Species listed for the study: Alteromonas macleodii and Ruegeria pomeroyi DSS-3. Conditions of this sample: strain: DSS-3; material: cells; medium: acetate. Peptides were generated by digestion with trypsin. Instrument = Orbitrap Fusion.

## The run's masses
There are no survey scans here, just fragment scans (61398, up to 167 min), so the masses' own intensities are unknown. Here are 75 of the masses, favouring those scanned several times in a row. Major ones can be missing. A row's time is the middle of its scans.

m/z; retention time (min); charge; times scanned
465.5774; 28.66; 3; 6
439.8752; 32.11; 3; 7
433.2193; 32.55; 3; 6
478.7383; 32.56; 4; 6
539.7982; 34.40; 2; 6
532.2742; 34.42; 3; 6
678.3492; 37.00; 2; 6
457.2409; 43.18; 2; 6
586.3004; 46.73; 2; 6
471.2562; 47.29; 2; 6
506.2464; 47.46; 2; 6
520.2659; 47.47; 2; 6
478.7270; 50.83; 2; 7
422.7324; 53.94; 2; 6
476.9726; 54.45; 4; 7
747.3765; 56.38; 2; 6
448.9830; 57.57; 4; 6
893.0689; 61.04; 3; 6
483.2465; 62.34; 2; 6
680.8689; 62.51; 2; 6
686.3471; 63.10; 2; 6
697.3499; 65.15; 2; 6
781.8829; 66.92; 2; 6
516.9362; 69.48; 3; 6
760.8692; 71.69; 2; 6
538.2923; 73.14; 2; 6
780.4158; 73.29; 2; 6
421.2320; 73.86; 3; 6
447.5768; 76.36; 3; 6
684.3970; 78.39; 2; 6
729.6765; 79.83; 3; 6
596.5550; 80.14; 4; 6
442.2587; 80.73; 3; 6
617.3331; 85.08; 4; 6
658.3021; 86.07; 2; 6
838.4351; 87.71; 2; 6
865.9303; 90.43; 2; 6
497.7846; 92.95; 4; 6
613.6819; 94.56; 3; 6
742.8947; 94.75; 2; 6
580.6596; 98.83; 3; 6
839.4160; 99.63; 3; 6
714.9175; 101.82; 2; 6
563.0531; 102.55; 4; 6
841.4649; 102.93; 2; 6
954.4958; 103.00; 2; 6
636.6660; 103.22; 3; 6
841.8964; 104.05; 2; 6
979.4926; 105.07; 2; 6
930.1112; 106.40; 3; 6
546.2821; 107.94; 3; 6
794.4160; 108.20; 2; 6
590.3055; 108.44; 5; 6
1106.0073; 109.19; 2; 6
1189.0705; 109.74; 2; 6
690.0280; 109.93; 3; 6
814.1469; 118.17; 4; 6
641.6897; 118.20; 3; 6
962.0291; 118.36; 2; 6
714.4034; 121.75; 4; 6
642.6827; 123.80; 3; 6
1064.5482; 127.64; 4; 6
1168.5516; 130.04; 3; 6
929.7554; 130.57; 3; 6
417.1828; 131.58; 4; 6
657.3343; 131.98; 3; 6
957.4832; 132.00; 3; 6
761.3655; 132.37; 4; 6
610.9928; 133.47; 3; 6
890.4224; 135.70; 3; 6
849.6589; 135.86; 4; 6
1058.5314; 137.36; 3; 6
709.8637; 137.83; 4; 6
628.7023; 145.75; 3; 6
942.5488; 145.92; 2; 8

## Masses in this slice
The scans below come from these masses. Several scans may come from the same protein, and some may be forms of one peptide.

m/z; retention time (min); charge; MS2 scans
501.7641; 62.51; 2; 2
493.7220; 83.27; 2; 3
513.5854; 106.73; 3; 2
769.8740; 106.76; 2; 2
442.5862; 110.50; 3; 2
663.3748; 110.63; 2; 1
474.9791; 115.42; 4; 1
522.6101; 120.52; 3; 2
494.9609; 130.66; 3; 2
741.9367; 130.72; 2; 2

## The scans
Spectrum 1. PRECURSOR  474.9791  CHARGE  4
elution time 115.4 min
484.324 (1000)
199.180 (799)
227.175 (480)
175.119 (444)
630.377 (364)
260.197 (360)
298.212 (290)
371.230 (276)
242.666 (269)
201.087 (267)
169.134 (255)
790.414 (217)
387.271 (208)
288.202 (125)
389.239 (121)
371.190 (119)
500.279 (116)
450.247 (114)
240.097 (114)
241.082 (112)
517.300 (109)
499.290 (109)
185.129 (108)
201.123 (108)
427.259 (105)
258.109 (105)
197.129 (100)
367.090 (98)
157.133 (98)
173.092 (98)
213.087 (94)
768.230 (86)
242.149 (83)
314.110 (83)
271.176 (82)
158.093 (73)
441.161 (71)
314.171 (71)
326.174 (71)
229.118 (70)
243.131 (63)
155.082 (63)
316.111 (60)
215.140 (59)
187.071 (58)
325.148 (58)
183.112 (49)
Sequence: none found

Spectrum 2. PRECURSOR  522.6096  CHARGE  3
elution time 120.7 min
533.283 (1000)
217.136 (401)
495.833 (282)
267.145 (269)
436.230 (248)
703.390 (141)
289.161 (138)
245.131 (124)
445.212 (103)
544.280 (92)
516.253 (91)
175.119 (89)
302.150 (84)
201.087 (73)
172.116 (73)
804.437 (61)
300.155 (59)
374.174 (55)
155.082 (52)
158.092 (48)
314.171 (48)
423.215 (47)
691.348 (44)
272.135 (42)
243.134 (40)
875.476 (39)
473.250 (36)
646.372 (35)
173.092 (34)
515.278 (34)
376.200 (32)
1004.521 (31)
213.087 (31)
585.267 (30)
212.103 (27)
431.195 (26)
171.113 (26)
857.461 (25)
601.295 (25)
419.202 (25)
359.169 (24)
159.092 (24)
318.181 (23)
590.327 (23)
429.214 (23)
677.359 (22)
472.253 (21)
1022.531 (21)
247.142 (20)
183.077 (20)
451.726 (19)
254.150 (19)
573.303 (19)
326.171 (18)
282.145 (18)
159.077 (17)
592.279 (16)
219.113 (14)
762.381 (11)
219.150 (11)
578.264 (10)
Sequence: MIEAVFATGLPFGGR
Certainty: near certain
Explained peaks: 155.082 (int AT-H2O) | 158.092 (y1-NH3) | 159.077 (int TG) | 171.113 (int AV) | 173.092 (int AT) | 175.119 (y1) | 183.077 (int EA-H2O) | 201.087 (int EA) | 217.136 (a2) | 219.113 (int FA) | 219.150 (int VF-CO) | 243.134 (int IE) | 245.131 (b2) | 247.142 (int VF) | 267.145 (y5^2) | 272.135 (y3-NH3) | 282.145 (int EAV-H2O) | 289.161 (y3) | 300.155 (int EAV) | 302.150 (int PFG) | 314.171 (int IEA) | 318.181 (int AVF) | 359.169 (int PFGG) | 374.174 (b3) | 419.202 (y4-NH3) | 436.230 (y4) | 445.212 (b4) | 516.253 (y5-NH3) | 533.283 (y5) | 544.280 (b5) | 646.372 (y6) | 691.348 (b6) | 703.390 (y7) | 762.381 (b7) | 804.437 (y8) | 857.461 (y9-H2O) | 875.476 (y9)

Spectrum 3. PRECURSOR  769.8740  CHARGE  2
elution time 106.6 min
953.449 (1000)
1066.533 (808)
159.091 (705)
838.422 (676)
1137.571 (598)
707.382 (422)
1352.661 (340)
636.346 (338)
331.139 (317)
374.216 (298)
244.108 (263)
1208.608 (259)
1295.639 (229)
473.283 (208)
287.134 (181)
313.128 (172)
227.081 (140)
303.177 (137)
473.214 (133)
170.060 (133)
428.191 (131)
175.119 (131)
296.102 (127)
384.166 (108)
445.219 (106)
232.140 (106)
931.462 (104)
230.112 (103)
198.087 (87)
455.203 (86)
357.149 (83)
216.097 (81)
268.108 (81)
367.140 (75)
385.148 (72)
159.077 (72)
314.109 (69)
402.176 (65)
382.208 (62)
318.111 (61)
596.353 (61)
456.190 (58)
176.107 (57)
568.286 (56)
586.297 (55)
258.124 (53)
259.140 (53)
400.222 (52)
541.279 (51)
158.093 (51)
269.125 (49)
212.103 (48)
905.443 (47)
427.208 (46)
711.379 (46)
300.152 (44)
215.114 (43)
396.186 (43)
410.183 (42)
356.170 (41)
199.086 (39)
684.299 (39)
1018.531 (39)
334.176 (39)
Sequence: WGSAALDMAYVAAGR
Certainty: near certain
Explained peaks: 158.093 (y1-NH3) | 159.077 (int SA) | 159.091 (imm. W) | 175.119 (y1) | 198.087 (int GSA-H2O) | 212.103 (int SAA-H2O) | 215.114 (y2-NH3) | 216.097 (int GSA) | 230.112 (int SAA) | 232.140 (y2) | 244.108 (b2) | 287.134 (int GSAA) | 300.152 (int ALD) | 303.177 (y3) | 313.128 (b3-H2O) | 318.111 (int DMA) | 331.139 (b3) | 334.176 (int AYV) | 374.216 (y4) | 384.166 (b4-H2O) | 402.176 (b4) | 445.219 (a5) | 455.203 (b5-H2O) | 473.214 (b5) | 473.283 (y5) | 568.286 (b6-H2O) | 586.297 (b6) | 636.346 (y6) | 707.382 (y7) | 838.422 (y8) | 953.449 (y9) | 1066.533 (y10) | 1137.571 (y11) | 1208.608 (y12) | 1295.639 (y13) | 1352.661 (y14)

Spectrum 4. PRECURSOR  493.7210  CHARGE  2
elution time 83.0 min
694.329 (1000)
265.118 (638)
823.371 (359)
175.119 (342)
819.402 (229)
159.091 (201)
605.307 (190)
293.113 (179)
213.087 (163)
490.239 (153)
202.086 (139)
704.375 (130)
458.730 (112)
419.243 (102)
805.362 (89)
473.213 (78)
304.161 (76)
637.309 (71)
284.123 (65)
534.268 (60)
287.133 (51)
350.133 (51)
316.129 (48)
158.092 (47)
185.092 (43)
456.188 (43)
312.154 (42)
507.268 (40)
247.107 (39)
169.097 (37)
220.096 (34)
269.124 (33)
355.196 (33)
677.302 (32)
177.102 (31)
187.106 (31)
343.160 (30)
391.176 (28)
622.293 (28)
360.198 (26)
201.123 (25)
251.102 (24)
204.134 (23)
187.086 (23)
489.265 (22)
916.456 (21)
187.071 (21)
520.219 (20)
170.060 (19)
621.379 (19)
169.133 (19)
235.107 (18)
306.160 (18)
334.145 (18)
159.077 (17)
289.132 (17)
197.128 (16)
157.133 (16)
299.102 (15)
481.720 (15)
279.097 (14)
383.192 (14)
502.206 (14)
Sequence: YEGFWER
Certainty: near certain
Explained peaks: 158.092 (y1-NH3) | 159.077 (int EG-CO) | 159.091 (imm. W) | 175.119 (y1) | 187.071 (int EG) | 265.118 (a2) | 287.133 (y2-NH3) | 293.113 (b2) | 304.161 (y2) | 316.129 (int WE) | 350.133 (b3) | 391.176 (int GFW) | 473.213 (y3-NH3) | 490.239 (y3) | 520.219 (int EGFW) | 637.309 (y4) | 677.302 (y5-NH3) | 694.329 (y5) | 805.362 (y6-H2O) | 823.371 (y6)

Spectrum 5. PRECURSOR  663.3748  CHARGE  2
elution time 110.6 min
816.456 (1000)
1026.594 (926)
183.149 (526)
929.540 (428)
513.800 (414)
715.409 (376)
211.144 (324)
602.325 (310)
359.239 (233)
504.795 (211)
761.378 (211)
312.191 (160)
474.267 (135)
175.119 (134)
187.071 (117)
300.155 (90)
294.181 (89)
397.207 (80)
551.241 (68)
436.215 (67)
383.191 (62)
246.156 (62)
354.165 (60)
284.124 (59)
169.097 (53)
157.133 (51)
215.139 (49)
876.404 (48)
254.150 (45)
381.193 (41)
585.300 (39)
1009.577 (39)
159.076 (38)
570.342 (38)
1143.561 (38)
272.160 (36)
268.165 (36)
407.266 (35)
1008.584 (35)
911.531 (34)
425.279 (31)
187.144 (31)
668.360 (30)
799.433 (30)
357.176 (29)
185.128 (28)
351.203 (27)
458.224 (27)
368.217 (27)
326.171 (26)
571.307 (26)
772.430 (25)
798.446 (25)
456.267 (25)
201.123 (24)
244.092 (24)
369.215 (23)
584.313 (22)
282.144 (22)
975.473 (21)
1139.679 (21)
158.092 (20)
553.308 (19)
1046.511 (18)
Sequence: ADLPLTLQDLAR
Certainty: near certain
Explained peaks: 158.092 (y1-NH3) | 159.076 (a2) | 175.119 (y1) | 183.149 (int LP-CO) | 187.071 (b2) | 187.144 (int LT-CO) | 211.144 (int LP) | 215.139 (int LT) | 244.092 (int QD) | 246.156 (y2) | 272.160 (a3) | 282.144 (b3-H2O) | 294.181 (int PLT-H2O) | 300.155 (b3) | 312.191 (int PLT) | 326.171 (int DLP) | 357.176 (int LQD) | 359.239 (y3) | 369.215 (a4) | 397.207 (b4) | 425.279 (int LPLT) | 456.267 (y8-H2O^2) | 458.224 (int TLQD) | 474.267 (y4) | 504.795 (y9-H2O^2) | 513.800 (y9^2) | 570.342 (y10^2) | 584.313 (y5-H2O) | 585.300 (y5-NH3) | 602.325 (y5) | 668.360 (int PLTLQD) | 715.409 (y6) | 798.446 (y7-H2O) | 799.433 (y7-NH3) | 816.456 (y7) | 911.531 (y8-H2O) | 929.540 (y8) | 1008.584 (y9-H2O) | 1026.594 (y9) | 1139.679 (y10)
Probably mixed in: AISELGIYPAVDPLDSSSR, 3+, precursor 664.01. Ions: 185.128 (b2) | 436.215 (y4) | 551.241 (y5) | 571.307 (b6) | 761.378 (y7) | 876.404 (y8) | 975.473 (y9) | 1046.511 (y10) | 1143.561 (y11)

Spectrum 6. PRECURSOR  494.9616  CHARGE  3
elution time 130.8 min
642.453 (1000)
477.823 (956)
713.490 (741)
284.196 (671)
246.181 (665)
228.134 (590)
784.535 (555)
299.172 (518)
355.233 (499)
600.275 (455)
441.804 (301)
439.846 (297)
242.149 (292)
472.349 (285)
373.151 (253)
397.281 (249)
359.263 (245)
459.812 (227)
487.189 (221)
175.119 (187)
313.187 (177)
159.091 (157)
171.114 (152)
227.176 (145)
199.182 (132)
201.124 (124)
Sequence: LNAWDVAAGIIIVK
Certainty: near certain
Explained peaks: 159.091 (imm. W) | 171.114 (int VA) | 199.182 (int II-CO) | 227.176 (int II) | 228.134 (b2) | 242.149 (int VAA) | 246.181 (y2) | 284.196 (int GII) | 299.172 (b3) | 313.187 (int AAGI) | 355.233 (int AGII) | 359.263 (y3) | 373.151 (int AWD) | 397.281 (int GIII) | 472.349 (y4) | 487.189 (int NAWD) | 600.275 (b5) | 642.453 (y6) | 713.490 (y7) | 784.535 (y8)

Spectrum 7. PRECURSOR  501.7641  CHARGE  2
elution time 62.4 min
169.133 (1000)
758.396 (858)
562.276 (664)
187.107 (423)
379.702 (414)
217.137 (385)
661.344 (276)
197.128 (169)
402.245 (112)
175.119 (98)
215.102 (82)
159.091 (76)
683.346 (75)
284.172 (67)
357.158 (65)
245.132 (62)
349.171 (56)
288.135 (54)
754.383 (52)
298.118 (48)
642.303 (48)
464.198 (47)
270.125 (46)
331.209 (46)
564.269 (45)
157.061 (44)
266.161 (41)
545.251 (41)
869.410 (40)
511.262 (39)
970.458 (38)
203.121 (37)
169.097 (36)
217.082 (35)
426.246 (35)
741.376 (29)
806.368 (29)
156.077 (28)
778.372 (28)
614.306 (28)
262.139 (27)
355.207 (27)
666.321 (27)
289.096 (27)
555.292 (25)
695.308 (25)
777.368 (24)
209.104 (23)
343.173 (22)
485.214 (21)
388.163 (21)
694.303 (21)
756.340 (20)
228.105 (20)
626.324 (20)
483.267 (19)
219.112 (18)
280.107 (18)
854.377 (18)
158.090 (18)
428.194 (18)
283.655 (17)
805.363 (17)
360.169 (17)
Sequence: LMPVC(cam)AGVR
Certainty: near certain
Explained peaks: 158.090 (y1-NH3) | 169.133 (int PV-CO) | 175.119 (y1) | 197.128 (int PV) | 217.137 (a2) | 245.132 (b2) | 289.096 (int C(cam)AG) | 331.209 (y3) | 357.158 (int PVC(cam)) | 379.702 (y7^2) | 388.163 (int VC(cam)AG) | 402.245 (y4) | 428.194 (int PVC(cam)A) | 485.214 (int PVC(cam)AG) | 545.251 (y5-NH3) | 562.276 (y5) | 661.344 (y6) | 741.376 (y7-NH3) | 758.396 (y7)
Probably mixed in: ADRPAMYMVDSDK, 3+, precursor 500.22. Ions: 262.139 (y2) | 343.173 (b3) | 349.171 (y3) | 464.198 (y4) | 511.262 (b5) | 642.303 (b6) | 694.303 (y6) | 805.363 (b7)

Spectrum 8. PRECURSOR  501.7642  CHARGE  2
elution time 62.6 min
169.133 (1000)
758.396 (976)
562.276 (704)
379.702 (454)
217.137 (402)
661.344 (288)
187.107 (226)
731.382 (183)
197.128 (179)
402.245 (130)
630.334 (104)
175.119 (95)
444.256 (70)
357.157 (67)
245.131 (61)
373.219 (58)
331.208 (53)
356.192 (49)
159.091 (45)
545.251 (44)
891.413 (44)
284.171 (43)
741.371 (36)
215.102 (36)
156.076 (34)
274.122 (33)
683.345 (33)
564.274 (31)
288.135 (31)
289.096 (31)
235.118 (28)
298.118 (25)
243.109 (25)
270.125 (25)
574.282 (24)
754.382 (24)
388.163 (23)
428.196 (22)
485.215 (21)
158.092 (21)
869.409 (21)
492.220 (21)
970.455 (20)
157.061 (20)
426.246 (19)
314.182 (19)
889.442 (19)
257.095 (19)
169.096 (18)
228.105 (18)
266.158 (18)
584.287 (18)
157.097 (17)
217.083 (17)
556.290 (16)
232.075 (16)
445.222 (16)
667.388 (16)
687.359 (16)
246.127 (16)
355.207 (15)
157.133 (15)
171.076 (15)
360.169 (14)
The same precursor as scan 7 and at about the same time. Recurring here: that scan's b2, y1, y3, y4, y5, y6, y7 and y7^2.
Sequence: LMPVC(cam)AGVR
Certainty: near certain
Explained peaks: 157.097 (int GV) | 158.092 (y1-NH3) | 169.133 (int PV-CO) | 175.119 (y1) | 197.128 (int PV) | 217.137 (a2) | 232.075 (int C(cam)A) | 245.131 (b2) | 289.096 (int C(cam)AG) | 314.182 (y3-NH3) | 331.208 (y3) | 357.157 (int PVC(cam)) | 379.702 (y7^2) | 388.163 (int VC(cam)AG) | 402.245 (y4) | 428.196 (int PVC(cam)A) | 445.222 (y8^2) | 485.215 (int PVC(cam)AG) | 545.251 (y5-NH3) | 562.276 (y5) | 584.287 (int PVC(cam)AGV) | 661.344 (y6) | 741.371 (y7-NH3) | 758.396 (y7) | 889.442 (y8)
Probably mixed in: LC(cam)TWAPTR, 2+, precursor 502.75. Ions: 274.122 (b2) | 373.219 (y3) | 444.256 (y4) | 630.334 (y5) | 731.382 (y6) | 891.413 (y7)

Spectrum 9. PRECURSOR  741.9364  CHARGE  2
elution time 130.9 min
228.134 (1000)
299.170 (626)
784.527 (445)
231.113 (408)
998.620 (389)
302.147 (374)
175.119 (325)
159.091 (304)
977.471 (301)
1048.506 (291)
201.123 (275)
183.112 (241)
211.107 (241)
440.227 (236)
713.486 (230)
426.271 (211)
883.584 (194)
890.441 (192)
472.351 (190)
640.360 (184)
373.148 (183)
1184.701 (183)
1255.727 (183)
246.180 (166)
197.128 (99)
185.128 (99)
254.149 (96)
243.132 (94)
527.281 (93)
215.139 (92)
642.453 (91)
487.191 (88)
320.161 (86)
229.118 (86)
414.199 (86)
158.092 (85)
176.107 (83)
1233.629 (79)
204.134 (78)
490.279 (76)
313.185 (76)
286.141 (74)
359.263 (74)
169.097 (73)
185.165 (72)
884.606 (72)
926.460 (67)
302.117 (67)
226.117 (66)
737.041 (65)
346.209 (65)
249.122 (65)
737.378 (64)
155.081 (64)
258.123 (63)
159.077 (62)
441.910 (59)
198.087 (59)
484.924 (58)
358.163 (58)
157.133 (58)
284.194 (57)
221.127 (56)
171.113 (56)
The same neutral mass as scan 6, in a different charge state and at about the same time. Recurring here: that scan's b2, b3, y2, y3, y4, y6, y7 and y8.
Sequence: LNAWDVAAGIIIVK
Certainty: near certain
Explained peaks: 159.091 (imm. W) | 171.113 (int VA) | 211.107 (b2-NH3) | 228.134 (b2) | 246.180 (y2) | 258.123 (int AW) | 284.194 (int GII) | 286.141 (int DVA) | 299.170 (b3) | 313.185 (int AAGI) | 359.263 (y3) | 373.148 (int AWD) | 472.351 (y4) | 487.191 (int NAWD) | 642.453 (y6) | 713.486 (y7) | 784.527 (y8) | 883.584 (y9) | 998.620 (y10) | 1184.701 (y11) | 1255.727 (y12)
Probably mixed in: FTALASGEVDMLAR, 2+, precursor 740.88. Ions: 175.119 (y1) | 249.122 (b2) | 320.161 (b3) | 490.279 (y4) | 890.441 (y8) | 977.471 (y9) | 1048.506 (y10)

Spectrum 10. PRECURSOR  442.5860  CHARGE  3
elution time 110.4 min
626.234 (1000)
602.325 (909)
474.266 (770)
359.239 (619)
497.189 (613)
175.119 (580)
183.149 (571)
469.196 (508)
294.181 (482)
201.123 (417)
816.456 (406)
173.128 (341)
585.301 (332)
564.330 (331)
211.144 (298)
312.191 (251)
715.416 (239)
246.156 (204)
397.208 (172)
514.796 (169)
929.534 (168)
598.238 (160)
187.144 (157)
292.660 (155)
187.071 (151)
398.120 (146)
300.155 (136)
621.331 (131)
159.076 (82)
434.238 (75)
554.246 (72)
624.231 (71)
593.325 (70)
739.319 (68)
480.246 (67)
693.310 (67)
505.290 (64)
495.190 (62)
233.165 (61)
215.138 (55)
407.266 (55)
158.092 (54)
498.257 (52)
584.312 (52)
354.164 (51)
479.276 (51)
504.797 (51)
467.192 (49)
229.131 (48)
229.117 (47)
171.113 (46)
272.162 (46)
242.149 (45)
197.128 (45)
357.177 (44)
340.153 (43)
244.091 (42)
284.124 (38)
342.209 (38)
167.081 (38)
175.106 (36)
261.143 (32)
The same neutral mass as scan 5, at another charge and at about the same time. The peaks in common include that scan's b4, y1, y2, y3, y4, y5, y7 and y8.
Sequence: ADLPLTLQDLAR
Certainty: near certain
Explained peaks: 158.092 (y1-NH3) | 159.076 (a2) | 175.119 (y1) | 183.149 (int LP-CO) | 187.071 (b2) | 187.144 (int LT-CO) | 197.128 (int LT-H2O) | 201.123 (int DL-CO) | 211.144 (int LP) | 215.138 (int LT) | 229.117 (int DL) | 229.131 (y2-NH3) | 242.149 (int LQ) | 244.091 (int QD) | 246.156 (y2) | 272.162 (a3) | 292.660 (y5-H2O^2) | 294.181 (int PLT-H2O) | 300.155 (b3) | 312.191 (int PLT) | 357.177 (int LQD) | 359.239 (y3) | 397.208 (b4) | 474.266 (y4) | 504.797 (y9-H2O^2) | 505.290 (y9-NH3^2) | 584.312 (y5-H2O) | 585.301 (y5-NH3) | 593.325 (b6-H2O) | 602.325 (y5) | 816.456 (y7) | 929.534 (y8)

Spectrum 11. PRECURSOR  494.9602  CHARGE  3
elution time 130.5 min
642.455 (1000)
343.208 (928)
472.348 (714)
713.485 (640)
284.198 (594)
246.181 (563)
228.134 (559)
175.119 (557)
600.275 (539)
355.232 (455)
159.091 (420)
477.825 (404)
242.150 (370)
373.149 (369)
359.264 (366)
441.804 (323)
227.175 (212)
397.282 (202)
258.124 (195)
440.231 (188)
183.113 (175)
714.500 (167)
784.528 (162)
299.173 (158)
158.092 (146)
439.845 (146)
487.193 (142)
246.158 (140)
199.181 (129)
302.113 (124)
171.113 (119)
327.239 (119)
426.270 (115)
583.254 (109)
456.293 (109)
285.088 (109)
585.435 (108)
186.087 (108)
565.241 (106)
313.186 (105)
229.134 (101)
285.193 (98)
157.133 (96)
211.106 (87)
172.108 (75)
The same neutral mass as scan 9, in a different charge state and at about the same time. The peaks in common include scan 9's b2, b3, y2, y3, y4, y6, y7 and y8.
Sequence: LNAWDVAAGIIIVK
Certainty: near certain
Explained peaks: 158.092 (int NA-CO) | 159.091 (imm. W) | 171.113 (int VA) | 186.087 (int NA) | 199.181 (int II-CO) | 211.106 (b2-NH3) | 227.175 (int II) | 228.134 (b2) | 242.150 (int VAA) | 246.181 (y2) | 258.124 (int AW) | 284.198 (int GII) | 299.173 (b3) | 302.113 (int WD) | 313.186 (int AAGI) | 355.232 (int AGII) | 359.264 (y3) | 373.149 (int AWD) | 397.282 (int GIII) | 472.348 (y4) | 487.193 (int NAWD) | 583.254 (b5-NH3) | 585.435 (y5) | 600.275 (b5) | 642.455 (y6) | 713.485 (y7) | 784.528 (y8)

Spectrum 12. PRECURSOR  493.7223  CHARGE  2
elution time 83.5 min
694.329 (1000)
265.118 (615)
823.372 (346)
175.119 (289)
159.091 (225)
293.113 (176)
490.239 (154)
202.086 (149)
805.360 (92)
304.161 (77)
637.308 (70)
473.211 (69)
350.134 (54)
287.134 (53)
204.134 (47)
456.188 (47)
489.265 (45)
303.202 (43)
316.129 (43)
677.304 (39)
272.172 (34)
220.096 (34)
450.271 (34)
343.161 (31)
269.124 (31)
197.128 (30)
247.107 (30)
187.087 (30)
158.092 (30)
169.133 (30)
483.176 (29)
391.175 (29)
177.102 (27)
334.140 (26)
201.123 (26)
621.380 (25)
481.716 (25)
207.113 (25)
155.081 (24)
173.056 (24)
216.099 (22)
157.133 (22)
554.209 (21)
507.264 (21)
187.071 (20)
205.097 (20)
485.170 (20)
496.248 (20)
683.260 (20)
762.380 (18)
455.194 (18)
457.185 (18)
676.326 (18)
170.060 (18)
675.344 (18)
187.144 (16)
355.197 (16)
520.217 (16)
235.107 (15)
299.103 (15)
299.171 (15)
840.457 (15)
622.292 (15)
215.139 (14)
The same precursor as scan 4. Shared peaks include scan 4's b2, b3, y1, y2, y3, y4, y5 and y6.
Sequence: YEGFWER
Certainty: near certain
Explained peaks: 158.092 (y1-NH3) | 159.091 (imm. W) | 175.119 (y1) | 177.102 (int GF-CO) | 187.071 (int EG) | 205.097 (int GF) | 265.118 (a2) | 287.134 (y2-NH3) | 293.113 (b2) | 304.161 (y2) | 316.129 (int WE) | 334.140 (int EGF) | 350.134 (b3) | 391.175 (int GFW) | 473.211 (y3-NH3) | 490.239 (y3) | 520.217 (int EGFW) | 637.308 (y4) | 677.304 (y5-NH3) | 694.329 (y5) | 805.360 (y6-H2O) | 823.372 (y6)

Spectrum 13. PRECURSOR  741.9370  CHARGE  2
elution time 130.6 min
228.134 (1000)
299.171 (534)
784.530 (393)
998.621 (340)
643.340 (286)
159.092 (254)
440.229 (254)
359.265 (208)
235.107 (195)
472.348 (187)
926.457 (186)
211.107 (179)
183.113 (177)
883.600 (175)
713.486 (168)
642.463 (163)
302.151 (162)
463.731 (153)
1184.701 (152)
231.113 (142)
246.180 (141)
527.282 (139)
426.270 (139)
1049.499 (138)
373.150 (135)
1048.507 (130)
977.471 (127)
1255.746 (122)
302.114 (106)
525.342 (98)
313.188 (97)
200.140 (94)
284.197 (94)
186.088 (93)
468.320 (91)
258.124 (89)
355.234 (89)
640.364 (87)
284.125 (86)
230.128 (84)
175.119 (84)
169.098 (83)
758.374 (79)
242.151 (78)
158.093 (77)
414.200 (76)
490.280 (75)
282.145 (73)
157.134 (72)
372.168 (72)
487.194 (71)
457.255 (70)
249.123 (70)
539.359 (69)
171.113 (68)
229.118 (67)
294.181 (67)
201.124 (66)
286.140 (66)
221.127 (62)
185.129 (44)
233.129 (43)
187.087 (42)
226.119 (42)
Same neutral mass as scan 11, at another charge and at about the same time. Shared peaks include scan 11's b2, b3, y2, y3, y4, y6, y7 and y8.
Sequence: LNAWDVAAGIIIVK
Certainty: near certain
Explained peaks: 158.093 (int NA-CO) | 159.092 (imm. W) | 171.113 (int VA) | 186.088 (int NA) | 200.140 (a2) | 211.107 (b2-NH3) | 228.134 (b2) | 230.128 (int AW-CO) | 242.151 (int VAA) | 246.180 (y2) | 258.124 (int AW) | 282.145 (b3-NH3) | 284.197 (int GII) | 286.140 (int DVA) | 299.171 (b3) | 302.114 (int WD) | 313.188 (int AAGI) | 355.234 (int AGII) | 359.265 (y3) | 372.168 (int NAW) | 373.150 (int AWD) | 472.348 (y4) | 487.194 (int NAWD) | 642.463 (y6) | 713.486 (y7) | 784.530 (y8) | 883.600 (y9) | 998.621 (y10) | 1184.701 (y11) | 1255.746 (y12)

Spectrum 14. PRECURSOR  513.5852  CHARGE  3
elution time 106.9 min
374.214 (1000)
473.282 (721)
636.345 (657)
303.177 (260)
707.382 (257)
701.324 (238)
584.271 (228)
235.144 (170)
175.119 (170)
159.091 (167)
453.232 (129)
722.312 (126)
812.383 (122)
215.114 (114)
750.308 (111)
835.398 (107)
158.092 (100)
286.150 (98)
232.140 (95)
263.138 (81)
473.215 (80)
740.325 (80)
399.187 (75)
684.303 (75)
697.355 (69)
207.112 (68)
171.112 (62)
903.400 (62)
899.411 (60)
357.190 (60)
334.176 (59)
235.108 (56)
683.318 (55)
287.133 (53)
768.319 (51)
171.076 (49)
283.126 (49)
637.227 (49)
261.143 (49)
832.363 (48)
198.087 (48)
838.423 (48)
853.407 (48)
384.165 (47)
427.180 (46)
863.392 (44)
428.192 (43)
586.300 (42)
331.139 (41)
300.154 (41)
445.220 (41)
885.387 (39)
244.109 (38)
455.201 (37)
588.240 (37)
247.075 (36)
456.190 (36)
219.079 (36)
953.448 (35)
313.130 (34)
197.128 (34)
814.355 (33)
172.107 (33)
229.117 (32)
The same neutral mass as scan 3, in a different charge state and at about the same time. Recurring here: that scan's y2, y3, y4, y5, y6, y7, y8 and y9.
Sequence: WGSAALDMAYVAAGR
Certainty: near certain
Explained peaks: 158.092 (y1-NH3) | 159.091 (imm. W) | 171.112 (int VA) | 175.119 (y1) | 207.112 (int AY-CO) | 215.114 (y2-NH3) | 219.079 (int DM-CO) | 229.117 (int LD) | 232.140 (y2) | 235.108 (int AY) | 235.144 (int YV-CO) | 244.109 (b2) | 247.075 (int DM) | 263.138 (int YV) | 286.150 (y3-NH3) | 287.133 (int GSAA) | 300.154 (int ALD) | 303.177 (y3) | 313.130 (b3-H2O) | 331.139 (b3) | 334.176 (int AYV) | 357.190 (y4-NH3) | 374.214 (y4) | 384.165 (b4-H2O) | 445.220 (a5) | 455.201 (b5-H2O) | 473.215 (b5) | 473.282 (y5) | 586.300 (b6) | 636.345 (y6) | 683.318 (b7-H2O) | 701.324 (b7) | 707.382 (y7) | 814.355 (b8-H2O) | 832.363 (b8) | 838.423 (y8) | 885.387 (b9-H2O) | 903.400 (b9) | 953.448 (y9)

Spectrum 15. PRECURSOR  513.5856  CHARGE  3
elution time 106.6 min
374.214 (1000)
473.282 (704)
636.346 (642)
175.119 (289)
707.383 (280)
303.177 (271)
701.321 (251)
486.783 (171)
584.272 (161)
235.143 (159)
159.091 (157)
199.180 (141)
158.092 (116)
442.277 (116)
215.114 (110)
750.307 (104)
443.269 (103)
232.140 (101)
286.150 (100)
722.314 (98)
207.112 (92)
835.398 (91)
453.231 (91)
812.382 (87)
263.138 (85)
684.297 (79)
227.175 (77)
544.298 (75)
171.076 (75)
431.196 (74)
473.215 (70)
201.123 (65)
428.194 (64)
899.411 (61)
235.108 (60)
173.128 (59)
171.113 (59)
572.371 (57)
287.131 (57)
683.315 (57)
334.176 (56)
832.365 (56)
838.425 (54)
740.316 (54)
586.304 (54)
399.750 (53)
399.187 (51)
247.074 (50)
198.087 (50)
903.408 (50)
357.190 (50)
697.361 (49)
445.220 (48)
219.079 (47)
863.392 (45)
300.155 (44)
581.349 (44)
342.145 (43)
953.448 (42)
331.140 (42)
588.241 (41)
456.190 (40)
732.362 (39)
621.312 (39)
The same precursor as scan 14 and at about the same time. The peaks in common include that scan's y2, y3, y4, y5, y6, y7, y8 and y9.
Sequence: WGSAALDMAYVAAGR
Certainty: near certain
Explained peaks: 158.092 (y1-NH3) | 159.091 (imm. W) | 171.113 (int VA) | 175.119 (y1) | 207.112 (int AY-CO) | 215.114 (y2-NH3) | 219.079 (int DM-CO) | 232.140 (y2) | 235.108 (int AY) | 235.143 (int YV-CO) | 247.074 (int DM) | 263.138 (int YV) | 286.150 (y3-NH3) | 300.155 (int ALD) | 303.177 (y3) | 331.140 (b3) | 334.176 (int AYV) | 357.190 (y4-NH3) | 374.214 (y4) | 431.196 (int ALDM) | 445.220 (a5) | 473.215 (b5) | 473.282 (y5) | 636.346 (y6) | 683.315 (b7-H2O) | 701.321 (b7) | 707.383 (y7) | 832.365 (b8) | 838.425 (y8) | 903.408 (b9) | 953.448 (y9)

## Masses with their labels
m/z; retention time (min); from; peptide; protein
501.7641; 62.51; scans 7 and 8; LMPVC(cam)AGVR; Inositol-1-monophosphatase (Q5LP40)
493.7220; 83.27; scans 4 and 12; YEGFWER; Inositol-1-monophosphatase (Q5LP40)
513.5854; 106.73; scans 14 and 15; WGSAALDMAYVAAGR; Inositol-1-monophosphatase (Q5LP40)
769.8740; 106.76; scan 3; WGSAALDMAYVAAGR; Inositol-1-monophosphatase (Q5LP40)
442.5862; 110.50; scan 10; ADLPLTLQDLAR; Inositol-1-monophosphatase (Q5LP40)
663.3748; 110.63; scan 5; ADLPLTLQDLAR; Inositol-1-monophosphatase (Q5LP40)
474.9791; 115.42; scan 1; unassigned; -
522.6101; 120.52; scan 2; MIEAVFATGLPFGGR; Inositol-1-monophosphatase (Q5LP40)
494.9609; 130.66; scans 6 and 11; LNAWDVAAGIIIVK; Inositol-1-monophosphatase (Q5LP40)
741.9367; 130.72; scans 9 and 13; LNAWDVAAGIIIVK; Inositol-1-monophosphatase (Q5LP40)

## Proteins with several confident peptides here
- Scans 2, 3, 4, 5, 6, 7, 8, 9, 10, 11, 12, 13, 14 and 15: 6 peptides of Inositol-1-monophosphatase (SPO3012, Q5LP40). These scans cover residues 150-185, 187-208 and 210-223 of its 261 residues.